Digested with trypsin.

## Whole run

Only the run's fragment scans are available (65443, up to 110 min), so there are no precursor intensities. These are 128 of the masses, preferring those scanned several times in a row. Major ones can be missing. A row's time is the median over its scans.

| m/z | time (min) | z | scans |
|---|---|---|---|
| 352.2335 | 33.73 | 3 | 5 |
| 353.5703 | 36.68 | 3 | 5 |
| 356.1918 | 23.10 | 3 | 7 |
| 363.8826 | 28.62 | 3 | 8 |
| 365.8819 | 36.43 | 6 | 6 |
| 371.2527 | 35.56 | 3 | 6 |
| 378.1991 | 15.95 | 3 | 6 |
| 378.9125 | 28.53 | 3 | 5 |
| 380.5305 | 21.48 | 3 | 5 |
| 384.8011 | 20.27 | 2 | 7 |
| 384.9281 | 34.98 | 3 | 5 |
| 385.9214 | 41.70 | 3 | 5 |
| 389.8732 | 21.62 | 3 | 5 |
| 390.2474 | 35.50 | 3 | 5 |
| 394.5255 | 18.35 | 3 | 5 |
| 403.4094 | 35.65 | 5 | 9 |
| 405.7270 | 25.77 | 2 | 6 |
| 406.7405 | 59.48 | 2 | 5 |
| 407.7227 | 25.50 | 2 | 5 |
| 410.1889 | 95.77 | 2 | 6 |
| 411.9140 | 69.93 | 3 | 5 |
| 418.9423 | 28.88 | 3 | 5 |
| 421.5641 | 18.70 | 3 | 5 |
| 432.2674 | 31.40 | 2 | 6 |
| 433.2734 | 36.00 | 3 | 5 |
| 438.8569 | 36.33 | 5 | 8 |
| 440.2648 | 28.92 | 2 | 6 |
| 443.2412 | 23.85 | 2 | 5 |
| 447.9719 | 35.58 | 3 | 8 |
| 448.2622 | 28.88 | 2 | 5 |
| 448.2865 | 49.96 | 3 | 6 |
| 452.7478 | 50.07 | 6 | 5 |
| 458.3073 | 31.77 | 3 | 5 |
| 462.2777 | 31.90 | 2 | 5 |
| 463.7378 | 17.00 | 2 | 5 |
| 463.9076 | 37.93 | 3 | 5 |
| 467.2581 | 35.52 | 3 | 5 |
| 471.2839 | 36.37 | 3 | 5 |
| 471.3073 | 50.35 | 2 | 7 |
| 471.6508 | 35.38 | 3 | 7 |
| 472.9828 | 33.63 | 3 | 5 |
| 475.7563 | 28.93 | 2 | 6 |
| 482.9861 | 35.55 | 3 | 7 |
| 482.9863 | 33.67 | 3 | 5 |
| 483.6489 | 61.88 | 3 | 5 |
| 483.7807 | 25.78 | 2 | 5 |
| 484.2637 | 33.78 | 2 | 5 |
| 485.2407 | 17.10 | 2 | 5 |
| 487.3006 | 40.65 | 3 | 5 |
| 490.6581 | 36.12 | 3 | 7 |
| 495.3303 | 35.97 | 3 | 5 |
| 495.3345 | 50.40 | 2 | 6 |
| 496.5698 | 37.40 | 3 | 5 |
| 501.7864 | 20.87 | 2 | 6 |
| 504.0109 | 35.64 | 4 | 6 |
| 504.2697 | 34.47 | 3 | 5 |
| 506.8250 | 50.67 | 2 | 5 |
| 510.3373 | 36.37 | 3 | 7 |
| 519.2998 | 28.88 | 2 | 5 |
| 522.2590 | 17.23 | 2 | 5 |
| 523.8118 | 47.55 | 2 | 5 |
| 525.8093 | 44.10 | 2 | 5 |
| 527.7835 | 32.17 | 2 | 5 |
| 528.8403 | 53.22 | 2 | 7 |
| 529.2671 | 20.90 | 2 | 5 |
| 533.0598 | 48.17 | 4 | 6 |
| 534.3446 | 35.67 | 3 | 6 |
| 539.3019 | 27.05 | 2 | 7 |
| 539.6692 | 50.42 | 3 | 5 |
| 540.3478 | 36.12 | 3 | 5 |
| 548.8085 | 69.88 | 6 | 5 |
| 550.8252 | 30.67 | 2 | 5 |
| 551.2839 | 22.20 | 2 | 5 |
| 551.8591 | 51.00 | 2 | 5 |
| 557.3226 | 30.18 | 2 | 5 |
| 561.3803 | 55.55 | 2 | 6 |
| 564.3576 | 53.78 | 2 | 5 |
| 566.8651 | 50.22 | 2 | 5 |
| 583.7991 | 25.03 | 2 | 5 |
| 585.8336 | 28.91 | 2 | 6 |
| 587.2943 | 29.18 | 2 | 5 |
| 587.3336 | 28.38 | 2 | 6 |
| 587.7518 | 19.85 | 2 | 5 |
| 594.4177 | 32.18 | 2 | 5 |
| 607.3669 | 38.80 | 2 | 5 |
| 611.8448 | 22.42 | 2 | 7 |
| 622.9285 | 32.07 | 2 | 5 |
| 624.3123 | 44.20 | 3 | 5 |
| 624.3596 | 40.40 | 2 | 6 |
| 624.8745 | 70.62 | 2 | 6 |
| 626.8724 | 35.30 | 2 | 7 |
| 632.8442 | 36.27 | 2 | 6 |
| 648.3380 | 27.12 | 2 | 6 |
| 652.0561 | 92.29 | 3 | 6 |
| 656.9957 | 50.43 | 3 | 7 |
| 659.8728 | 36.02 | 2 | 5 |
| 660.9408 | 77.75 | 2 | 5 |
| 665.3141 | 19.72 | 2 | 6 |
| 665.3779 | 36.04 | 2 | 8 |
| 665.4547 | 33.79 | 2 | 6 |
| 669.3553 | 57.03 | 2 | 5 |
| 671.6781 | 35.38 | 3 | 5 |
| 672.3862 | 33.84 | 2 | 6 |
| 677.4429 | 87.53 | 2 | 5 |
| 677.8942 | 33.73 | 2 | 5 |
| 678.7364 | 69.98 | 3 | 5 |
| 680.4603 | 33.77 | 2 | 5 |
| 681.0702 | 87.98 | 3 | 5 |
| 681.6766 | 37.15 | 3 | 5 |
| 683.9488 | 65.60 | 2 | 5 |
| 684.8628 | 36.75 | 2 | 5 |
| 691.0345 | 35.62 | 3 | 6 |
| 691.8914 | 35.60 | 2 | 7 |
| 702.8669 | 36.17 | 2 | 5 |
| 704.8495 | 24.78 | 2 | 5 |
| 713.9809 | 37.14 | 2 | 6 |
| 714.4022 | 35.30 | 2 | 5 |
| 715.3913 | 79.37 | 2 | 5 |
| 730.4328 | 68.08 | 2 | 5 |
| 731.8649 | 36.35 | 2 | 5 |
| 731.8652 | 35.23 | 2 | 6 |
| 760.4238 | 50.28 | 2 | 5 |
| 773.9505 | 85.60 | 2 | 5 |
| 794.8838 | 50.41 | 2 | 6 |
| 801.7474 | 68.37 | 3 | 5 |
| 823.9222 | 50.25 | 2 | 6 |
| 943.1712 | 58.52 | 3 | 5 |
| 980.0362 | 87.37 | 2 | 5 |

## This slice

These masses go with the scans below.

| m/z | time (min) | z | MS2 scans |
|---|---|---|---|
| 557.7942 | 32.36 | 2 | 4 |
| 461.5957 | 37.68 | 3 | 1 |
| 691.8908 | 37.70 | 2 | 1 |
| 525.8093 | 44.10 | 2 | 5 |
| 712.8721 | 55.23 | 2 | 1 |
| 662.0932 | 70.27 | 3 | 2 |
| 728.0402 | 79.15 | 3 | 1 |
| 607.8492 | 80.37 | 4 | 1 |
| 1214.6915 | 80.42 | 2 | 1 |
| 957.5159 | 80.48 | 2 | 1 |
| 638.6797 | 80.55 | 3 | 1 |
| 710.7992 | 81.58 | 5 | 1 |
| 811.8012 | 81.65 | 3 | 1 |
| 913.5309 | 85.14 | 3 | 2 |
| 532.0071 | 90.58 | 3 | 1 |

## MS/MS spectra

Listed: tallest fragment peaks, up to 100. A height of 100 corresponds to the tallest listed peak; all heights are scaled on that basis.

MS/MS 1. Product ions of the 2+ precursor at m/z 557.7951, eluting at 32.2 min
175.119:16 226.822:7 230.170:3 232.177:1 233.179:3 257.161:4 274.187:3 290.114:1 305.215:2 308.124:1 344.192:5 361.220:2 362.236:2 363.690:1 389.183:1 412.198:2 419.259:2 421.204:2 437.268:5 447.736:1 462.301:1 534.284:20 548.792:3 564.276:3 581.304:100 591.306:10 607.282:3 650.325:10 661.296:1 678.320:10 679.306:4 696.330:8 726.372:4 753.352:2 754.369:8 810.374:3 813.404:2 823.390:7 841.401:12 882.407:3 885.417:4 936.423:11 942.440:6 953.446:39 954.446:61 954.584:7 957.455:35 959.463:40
Putative IDs:
#1 (tmtpro)-GGN(deam)GYSVR	very strong
Ion assignments:
175.119 y1
257.161 y2-NH3
274.187 y2
290.114 internal GYS-H2O
305.215 whole tag
308.124 internal GYS
344.192 y3-NH3
361.220 y3
362.236 b1
419.259 b2
534.284 b3
548.792 precursor-H2O++
564.276 y5-NH3
581.304 y5
591.306 b4
678.320 y6-H2O
679.306 y6-NH3
696.330 y6
726.372 a5
753.352 y7
754.369 b5
813.404 a6
823.390 b6-H2O
841.401 b6

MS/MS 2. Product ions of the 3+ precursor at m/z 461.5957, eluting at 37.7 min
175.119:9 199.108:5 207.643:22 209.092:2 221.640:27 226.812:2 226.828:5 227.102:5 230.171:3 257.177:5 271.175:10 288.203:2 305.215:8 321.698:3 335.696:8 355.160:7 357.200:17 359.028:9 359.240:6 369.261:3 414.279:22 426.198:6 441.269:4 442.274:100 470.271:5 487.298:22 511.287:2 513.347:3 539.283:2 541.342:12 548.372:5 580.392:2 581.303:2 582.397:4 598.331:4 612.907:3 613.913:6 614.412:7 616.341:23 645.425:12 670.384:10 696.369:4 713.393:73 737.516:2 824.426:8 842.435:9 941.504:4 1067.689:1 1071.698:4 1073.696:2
Putative IDs:
#1 (tmtpro)-HVEPEQALR	very strong
Ion assignments:
175.119 y1
199.108 internal EP-CO
209.092 internal EP-H2O
221.640 b1++
227.102 internal EP
271.175 b2++
288.203 y2
305.215 whole tag
335.696 b3++
355.160 internal PEQ
357.200 y6++
359.240 y3
414.279 a1
426.198 internal PEQA
442.274 b1
470.271 y4-NH3
487.298 y4
513.347 a2
539.283 b7-H2O++
541.342 b2
598.331 y5-H2O
616.341 y5
670.384 b3
696.369 y6-NH3
713.393 y6
824.426 y7-H2O
842.435 y7
941.504 y8

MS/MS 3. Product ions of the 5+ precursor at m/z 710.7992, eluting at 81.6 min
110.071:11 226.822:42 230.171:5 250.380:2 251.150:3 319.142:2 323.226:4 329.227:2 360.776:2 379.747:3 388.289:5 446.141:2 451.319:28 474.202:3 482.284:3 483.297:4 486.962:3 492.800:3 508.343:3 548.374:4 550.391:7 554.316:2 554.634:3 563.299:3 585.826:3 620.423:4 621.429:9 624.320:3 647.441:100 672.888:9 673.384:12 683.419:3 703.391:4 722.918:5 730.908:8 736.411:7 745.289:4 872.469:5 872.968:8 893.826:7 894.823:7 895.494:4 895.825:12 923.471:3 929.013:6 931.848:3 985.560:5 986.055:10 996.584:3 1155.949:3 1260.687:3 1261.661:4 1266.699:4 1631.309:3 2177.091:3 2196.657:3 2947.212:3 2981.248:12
Putative IDs:
#1 (tmtpro)-YSDGFGPK(tmtpro)PADIIHVPFNDLHAVK(tmtpro)	strong
Ion assignments:
110.071 immonium H
379.747 y4++
451.319 y1
474.202 internal PFND
550.391 y2
621.429 y3
672.888 y9++
673.384 y9++ 13C
730.908 b8++
872.469 b11++
872.968 b11++ 13C
929.013 b12++
985.560 b13++
986.055 b13++ 13C

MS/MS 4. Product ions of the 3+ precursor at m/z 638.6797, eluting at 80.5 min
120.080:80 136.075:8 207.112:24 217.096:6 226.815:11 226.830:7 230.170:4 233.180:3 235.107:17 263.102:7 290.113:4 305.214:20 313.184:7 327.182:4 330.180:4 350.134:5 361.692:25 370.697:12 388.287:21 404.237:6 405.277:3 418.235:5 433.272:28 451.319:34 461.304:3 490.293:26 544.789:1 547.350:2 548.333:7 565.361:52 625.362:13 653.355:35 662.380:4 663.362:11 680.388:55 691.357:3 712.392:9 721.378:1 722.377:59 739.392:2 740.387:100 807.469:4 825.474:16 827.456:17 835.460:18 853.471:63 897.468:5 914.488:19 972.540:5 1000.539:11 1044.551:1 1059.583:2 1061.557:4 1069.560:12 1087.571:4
Putative IDs:
#1 (tmtpro)-QGYSLFSFDNK(tmtpro)	very strong
Ion assignments:
120.080 immonium F
136.075 immonium Y
207.112 internal FS-CO
217.096 internal FS-H2O
235.107 internal FS
263.102 internal FD
305.214 whole tag
350.134 internal SFD
405.277 a1
433.272 b1
451.319 y1
490.293 b2
547.350 y2-H2O
548.333 y2-NH3
565.361 y2
625.362 a3
653.355 b3
662.380 y3-H2O
663.362 y3-NH3
680.388 y3
712.392 a4
722.377 b4-H2O
740.387 b4
825.474 a5
827.456 y4
835.460 b5-H2O
853.471 b5
897.468 y5-NH3
914.488 y5
972.540 a6
1000.539 b6
1059.583 a7
1061.557 y6
1069.560 b7-H2O
1087.571 b7

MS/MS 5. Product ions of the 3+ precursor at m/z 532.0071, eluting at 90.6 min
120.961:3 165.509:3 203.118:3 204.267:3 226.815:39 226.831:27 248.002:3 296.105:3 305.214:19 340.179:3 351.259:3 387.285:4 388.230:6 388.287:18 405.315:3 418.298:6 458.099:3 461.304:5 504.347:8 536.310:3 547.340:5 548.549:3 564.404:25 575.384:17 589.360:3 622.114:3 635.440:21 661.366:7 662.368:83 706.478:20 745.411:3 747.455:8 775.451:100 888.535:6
Putative IDs:
#1 (tmtpro)-LEDLLAAK(tmtpro)L	very strong
Ion assignments:
305.214 whole tag
418.298 b1
504.347 internal AK(tmtpro)
547.340 b2
564.404 y2
575.384 internal AAK(tmtpro)
635.440 y3
662.368 b3
706.478 y4
747.455 a4
775.451 b4
888.535 b5

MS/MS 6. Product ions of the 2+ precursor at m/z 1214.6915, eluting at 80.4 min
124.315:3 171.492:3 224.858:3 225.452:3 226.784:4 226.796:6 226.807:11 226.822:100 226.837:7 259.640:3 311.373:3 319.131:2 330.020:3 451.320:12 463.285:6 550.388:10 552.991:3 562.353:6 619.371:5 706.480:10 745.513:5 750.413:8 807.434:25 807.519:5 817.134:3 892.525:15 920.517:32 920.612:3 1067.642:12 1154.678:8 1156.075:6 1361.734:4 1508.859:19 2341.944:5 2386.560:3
Putative IDs:
#1 (tmtpro)-GTVGMGIPGSISPYTGVVK(tmtpro)	very strong
Ion assignments:
451.320 y1
463.285 b2
550.388 y2
562.353 b3
619.371 b4
706.480 y4
750.413 b5
807.434 b6
807.519 y5
892.525 a7
920.517 b7
1067.642 y7
1154.678 y8
1361.734 b12
1508.859 y12

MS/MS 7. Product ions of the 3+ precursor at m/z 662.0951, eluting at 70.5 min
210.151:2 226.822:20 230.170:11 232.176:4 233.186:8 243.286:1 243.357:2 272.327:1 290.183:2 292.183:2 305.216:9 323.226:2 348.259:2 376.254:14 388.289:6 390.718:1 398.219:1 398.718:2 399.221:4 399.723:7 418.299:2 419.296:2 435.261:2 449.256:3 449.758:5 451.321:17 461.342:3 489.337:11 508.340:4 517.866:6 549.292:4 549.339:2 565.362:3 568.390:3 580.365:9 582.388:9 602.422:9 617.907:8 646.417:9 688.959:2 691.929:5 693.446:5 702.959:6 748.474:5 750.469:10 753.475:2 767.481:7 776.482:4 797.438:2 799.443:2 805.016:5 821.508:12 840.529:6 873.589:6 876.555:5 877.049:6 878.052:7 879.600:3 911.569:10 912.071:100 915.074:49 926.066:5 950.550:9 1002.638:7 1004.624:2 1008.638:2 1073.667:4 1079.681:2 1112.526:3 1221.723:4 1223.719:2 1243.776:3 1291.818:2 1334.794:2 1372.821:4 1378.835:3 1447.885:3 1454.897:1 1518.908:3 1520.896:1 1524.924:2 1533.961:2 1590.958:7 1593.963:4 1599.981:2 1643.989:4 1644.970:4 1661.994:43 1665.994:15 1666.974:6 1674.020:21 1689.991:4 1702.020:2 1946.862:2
Putative IDs:
#1 (tmtpro)-ALLK(tmtpro)EAGLEK(tmtpro)	very strong
Ion assignments:
305.216 whole tag
348.259 a1
376.254 b1
451.321 y1
461.342 a2
489.337 b2
517.866 b4++
580.365 y2
582.388 b5++
602.422 b3
617.907 b6++
646.417 b7++
691.929 y7++
693.446 y3
702.959 b8++
748.474 y8++
750.469 y4
767.481 b9++
805.016 y9++
821.508 y5
950.550 y6
1291.818 b7
1533.961 b9

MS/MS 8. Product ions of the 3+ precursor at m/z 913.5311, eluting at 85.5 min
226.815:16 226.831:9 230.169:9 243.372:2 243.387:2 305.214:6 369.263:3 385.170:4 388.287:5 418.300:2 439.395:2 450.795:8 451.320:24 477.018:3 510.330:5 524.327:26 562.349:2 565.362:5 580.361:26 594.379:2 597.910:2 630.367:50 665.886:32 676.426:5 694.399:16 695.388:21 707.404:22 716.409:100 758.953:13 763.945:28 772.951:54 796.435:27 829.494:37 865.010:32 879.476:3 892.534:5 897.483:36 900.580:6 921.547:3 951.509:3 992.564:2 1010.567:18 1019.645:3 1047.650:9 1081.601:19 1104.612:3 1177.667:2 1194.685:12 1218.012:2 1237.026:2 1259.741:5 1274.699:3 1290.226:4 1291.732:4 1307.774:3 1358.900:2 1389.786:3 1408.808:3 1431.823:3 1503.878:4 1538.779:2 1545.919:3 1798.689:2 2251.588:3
Putative IDs:
#1 (tmtpro)-K(tmtpro)YFPDATILALTTN(deam)EK(tmtpro)	very strong
Ion assignments:
305.214 whole tag
369.263 b1++
385.170 internal PDAT
450.795 b2++
451.320 y1
524.327 b3++
562.349 y2-H2O
580.361 y2
630.367 b5++
665.886 b6++
695.388 y3
707.404 b7-H2O++
716.409 b7++
763.945 b8-H2O++
772.951 b8++
796.435 y4
829.494 b9++
865.010 b10++
879.476 y5-H2O
897.483 y5
900.580 b2
921.547 b11++
992.564 y6-H2O
1010.567 y6
1019.645 a3
1047.650 b3
1081.601 y7
1177.667 y8-NH3
1194.685 y8
1307.774 y9
1408.808 y10
1431.823 b7

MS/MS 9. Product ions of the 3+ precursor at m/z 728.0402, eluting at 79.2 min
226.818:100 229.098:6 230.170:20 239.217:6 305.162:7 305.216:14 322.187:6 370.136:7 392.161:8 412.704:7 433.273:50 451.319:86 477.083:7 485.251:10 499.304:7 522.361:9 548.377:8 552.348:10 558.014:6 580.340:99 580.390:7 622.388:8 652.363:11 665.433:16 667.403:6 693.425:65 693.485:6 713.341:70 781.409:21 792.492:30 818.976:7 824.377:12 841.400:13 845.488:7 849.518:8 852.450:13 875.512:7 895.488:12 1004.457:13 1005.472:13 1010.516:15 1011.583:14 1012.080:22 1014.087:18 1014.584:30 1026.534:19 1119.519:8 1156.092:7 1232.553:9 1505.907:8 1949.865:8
Putative IDs:
#1 (tmtpro)-QFIVGTNNYQPMYFR	very strong
Ion assignments:
229.098 internal PM
305.162 y2-NH3
305.216 whole tag
322.187 y2
392.161 internal PMY
433.273 b1
485.251 y3
552.348 a2
580.340 b2
665.433 a3
693.425 b3
713.341 y5
792.492 b4
824.377 y6-NH3
841.400 y6
849.518 b5
1004.457 y7
1232.553 y9

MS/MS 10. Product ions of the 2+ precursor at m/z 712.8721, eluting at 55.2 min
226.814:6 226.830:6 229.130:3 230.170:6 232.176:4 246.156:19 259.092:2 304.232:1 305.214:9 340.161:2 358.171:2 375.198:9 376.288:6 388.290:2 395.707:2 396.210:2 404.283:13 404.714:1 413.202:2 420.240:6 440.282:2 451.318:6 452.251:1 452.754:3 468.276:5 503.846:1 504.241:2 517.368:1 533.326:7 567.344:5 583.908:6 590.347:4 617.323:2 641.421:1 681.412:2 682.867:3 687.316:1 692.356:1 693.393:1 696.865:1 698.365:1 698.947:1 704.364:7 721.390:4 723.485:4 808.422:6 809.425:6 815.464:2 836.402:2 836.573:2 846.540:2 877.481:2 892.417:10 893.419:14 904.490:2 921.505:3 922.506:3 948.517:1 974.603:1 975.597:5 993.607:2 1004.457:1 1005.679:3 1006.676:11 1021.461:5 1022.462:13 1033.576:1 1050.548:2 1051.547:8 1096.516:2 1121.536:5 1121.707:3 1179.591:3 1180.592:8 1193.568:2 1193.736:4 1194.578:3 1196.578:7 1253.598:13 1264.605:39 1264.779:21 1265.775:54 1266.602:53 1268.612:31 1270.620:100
Putative IDs:
#1 (tmtpro)-VEGMSLEEAR	very strong
Ion assignments:
229.130 y2-NH3
246.156 y2
305.214 whole tag
358.171 y3-NH3
375.198 y3
376.288 a1
404.283 b1
504.241 y4
533.326 b2
590.347 b3
617.323 y5
693.393 a4
704.364 y6
721.390 b4
808.422 b5
892.417 y8
921.505 b6
1021.461 y9
1050.548 b7
1179.591 b8

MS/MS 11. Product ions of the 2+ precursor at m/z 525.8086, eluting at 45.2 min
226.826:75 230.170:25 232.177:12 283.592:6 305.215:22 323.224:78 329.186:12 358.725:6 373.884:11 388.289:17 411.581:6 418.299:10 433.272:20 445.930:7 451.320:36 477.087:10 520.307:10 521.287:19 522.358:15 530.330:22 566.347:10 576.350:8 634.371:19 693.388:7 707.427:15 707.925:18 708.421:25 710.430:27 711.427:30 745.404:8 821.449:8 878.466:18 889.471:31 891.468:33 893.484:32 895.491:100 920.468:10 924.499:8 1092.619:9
Putative IDs: none found

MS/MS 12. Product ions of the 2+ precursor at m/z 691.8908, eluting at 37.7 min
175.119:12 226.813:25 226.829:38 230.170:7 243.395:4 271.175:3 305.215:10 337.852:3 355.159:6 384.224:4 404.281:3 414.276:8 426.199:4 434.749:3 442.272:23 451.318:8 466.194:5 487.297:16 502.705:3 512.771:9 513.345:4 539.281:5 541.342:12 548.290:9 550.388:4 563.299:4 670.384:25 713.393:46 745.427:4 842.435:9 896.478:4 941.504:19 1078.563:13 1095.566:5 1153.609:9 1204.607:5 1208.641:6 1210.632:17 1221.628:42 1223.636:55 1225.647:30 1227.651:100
Same neutral mass as scan 2, in a different charge state and at about the same time. Recurring here: scan 2's b1, b2, b3, y1, y4, y6, y7 and y8.
Putative IDs:
#1 (tmtpro)-HVEPEQALR	very strong
Ion assignments:
175.119 y1
271.175 y2-NH3
305.215 whole tag
355.159 internal PEQ
384.224 b4++
414.276 a1
426.199 internal PEQA
442.272 b1
487.297 y4
512.771 b6++
513.345 a2
539.281 b7-H2O++
541.342 b2
548.290 b7++
670.384 b3
713.393 y6
842.435 y7
896.478 b5
941.504 y8
1095.566 b7

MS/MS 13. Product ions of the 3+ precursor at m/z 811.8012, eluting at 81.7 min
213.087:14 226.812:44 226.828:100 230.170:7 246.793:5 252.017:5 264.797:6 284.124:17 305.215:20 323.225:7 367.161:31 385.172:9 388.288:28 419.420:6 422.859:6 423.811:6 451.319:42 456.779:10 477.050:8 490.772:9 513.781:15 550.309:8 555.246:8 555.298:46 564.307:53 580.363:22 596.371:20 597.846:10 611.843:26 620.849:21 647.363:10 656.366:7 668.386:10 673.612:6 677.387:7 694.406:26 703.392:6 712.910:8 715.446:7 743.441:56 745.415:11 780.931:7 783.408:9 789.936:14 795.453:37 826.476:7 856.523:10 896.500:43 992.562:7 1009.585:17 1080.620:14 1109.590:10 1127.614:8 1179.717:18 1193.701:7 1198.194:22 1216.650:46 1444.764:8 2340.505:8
Putative IDs:
#1 K(tmtpro)YFPDATILALTTNEK(tmtpro)	moderate
#2 (tmtpro)-KYFPDATILALTTNEK(tmtpro)	very weak
Ion assignments under the best match:
213.087 internal PD
284.124 internal PDA
305.215 whole tag
385.172 internal PDAT
451.319 y1
513.781 b6++
555.298 b7-H2O++
564.307 b7++
580.363 y2
596.371 b2
611.843 b8-H2O++
620.849 b8++
668.386 b9-H2O++
677.387 b9++
694.406 y3
712.910 b10++
715.446 a3
743.441 b3
795.453 y4
896.500 y5
992.562 y6-NH3
1009.585 y6
1080.620 y7
1109.590 b7-H2O
1127.614 b7
1193.701 y8

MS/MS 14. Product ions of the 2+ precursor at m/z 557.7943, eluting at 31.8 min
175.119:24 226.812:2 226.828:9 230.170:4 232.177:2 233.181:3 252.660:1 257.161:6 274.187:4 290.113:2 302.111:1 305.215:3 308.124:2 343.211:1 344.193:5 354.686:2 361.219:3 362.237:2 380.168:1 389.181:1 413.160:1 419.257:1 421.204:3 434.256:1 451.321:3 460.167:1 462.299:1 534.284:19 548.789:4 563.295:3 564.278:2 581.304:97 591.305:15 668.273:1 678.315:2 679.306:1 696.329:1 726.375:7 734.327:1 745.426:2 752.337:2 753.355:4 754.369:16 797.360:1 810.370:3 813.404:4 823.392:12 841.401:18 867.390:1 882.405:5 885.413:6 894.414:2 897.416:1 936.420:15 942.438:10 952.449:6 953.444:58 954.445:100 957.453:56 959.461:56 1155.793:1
Same precursor as scan 1 and at about the same time. Recurring here: that scan's b5, b6, y1, y2, y3, y5, y6 and y7.
Putative IDs:
#1 (tmtpro)-GGN(deam)GYSVR	very strong
Ion assignments:
175.119 y1
257.161 y2-NH3
274.187 y2
290.113 internal GYS-H2O
305.215 whole tag
308.124 internal GYS
343.211 y3-H2O
344.193 y3-NH3
361.219 y3
362.237 b1
419.257 b2
534.284 b3
548.789 precursor-H2O++
563.295 y5-H2O
564.278 y5-NH3
581.304 y5
591.305 b4
678.315 y6-H2O
679.306 y6-NH3
696.329 y6
726.375 a5
753.355 y7
754.369 b5
813.404 a6
823.392 b6-H2O
841.401 b6

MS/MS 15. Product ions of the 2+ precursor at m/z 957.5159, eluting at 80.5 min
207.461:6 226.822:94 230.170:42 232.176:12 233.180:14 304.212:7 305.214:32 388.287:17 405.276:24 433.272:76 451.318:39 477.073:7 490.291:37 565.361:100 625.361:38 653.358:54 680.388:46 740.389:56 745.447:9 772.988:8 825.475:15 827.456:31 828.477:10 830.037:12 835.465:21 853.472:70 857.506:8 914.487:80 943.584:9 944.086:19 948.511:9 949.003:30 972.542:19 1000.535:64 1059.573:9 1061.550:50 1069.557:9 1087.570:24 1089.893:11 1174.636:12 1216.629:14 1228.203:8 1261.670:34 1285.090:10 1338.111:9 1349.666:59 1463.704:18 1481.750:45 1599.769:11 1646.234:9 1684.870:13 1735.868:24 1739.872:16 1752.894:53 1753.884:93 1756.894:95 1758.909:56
Same neutral mass as scan 4, in a different charge state and at about the same time. Shared peaks include that scan's b6, b7, y1, y2, y3, y4, y5 and y6.
Putative IDs:
#1 (tmtpro)-QGYSLFSFDNK(tmtpro)	very strong
Ion assignments:
305.214 whole tag
405.276 a1
433.272 b1
451.318 y1
490.291 b2
565.361 y2
625.361 a3
653.358 b3
680.388 y3
740.389 b4
825.475 a5
827.456 y4
835.465 b5-H2O
853.472 b5
914.487 y5
948.511 precursor-H2O++
949.003 precursor-NH3++
972.542 a6
1000.535 b6
1059.573 a7
1061.550 y6
1069.557 b7-H2O
1087.570 b7
1174.636 y7
1216.629 b8-H2O
1261.670 y8
1349.666 b9
1463.704 b10
1481.750 y10

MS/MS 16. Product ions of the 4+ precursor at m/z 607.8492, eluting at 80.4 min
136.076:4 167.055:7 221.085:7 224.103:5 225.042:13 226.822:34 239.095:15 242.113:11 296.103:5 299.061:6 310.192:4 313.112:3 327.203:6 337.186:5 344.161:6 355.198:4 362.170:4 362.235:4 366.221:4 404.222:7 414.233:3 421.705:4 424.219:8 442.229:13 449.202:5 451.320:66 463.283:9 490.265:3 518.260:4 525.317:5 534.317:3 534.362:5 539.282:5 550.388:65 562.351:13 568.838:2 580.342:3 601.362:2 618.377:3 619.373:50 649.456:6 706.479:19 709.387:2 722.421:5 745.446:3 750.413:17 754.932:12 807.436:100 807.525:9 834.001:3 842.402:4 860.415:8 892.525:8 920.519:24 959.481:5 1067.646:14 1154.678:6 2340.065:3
The same neutral mass as scan 6, at another charge and at about the same time. Recurring here: scan 6's b6, b7, y1, y2, y4, y5, y7 and y8.
Putative IDs:
#1 (tmtpro)-GTVGMGIPGSISPYTGVVK(tmtpro)	very strong
Ion assignments:
136.076 immonium Y
224.103 internal PGS-H2O
242.113 internal PGS
344.161 internal PYT-H2O
355.198 internal IPGS
362.170 internal PYT
362.235 b1
442.229 internal PGSIS
449.202 internal SPYT
451.320 y1
463.283 b2
518.260 internal PYTGV
525.317 y7-H2O++
534.362 a3
539.282 internal PGSISP
550.388 y2
562.351 b3
568.838 y8-H2O++
601.362 b4-H2O
619.373 b4
649.456 y3
706.479 y4
722.421 a5
750.413 b5
754.932 y12++
807.436 b6
807.525 y5
892.525 a7
920.519 b7
1067.646 y7
1154.678 y8

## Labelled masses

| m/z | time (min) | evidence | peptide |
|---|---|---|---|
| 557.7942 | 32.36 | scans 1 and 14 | (tmtpro)-GGN(deam)GYSVR |
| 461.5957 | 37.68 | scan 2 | (tmtpro)-HVEPEQALR |
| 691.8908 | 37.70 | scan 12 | (tmtpro)-HVEPEQALR |
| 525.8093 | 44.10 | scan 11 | no label |
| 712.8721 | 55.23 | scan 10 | (tmtpro)-VEGMSLEEAR |
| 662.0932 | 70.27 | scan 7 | (tmtpro)-ALLK(tmtpro)EAGLEK(tmtpro) |
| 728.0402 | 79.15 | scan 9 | (tmtpro)-QFIVGTNNYQPMYFR |
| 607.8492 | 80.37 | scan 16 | (tmtpro)-GTVGMGIPGSISPYTGVVK(tmtpro) |
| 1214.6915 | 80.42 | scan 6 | (tmtpro)-GTVGMGIPGSISPYTGVVK(tmtpro) |
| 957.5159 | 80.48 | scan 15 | (tmtpro)-QGYSLFSFDNK(tmtpro) |
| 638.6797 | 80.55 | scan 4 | (tmtpro)-QGYSLFSFDNK(tmtpro) |
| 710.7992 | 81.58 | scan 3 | (tmtpro)-YSDGFGPK(tmtpro)PADIIHVPFNDLHAVK(tmtpro) |
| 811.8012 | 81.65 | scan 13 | K(tmtpro)YFPDATILALTTNEK(tmtpro) (site uncertain) |
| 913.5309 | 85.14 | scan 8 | (tmtpro)-K(tmtpro)YFPDATILALTTN(deam)EK(tmtpro) |
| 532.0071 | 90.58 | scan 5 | (tmtpro)-LEDLLAAK(tmtpro)L |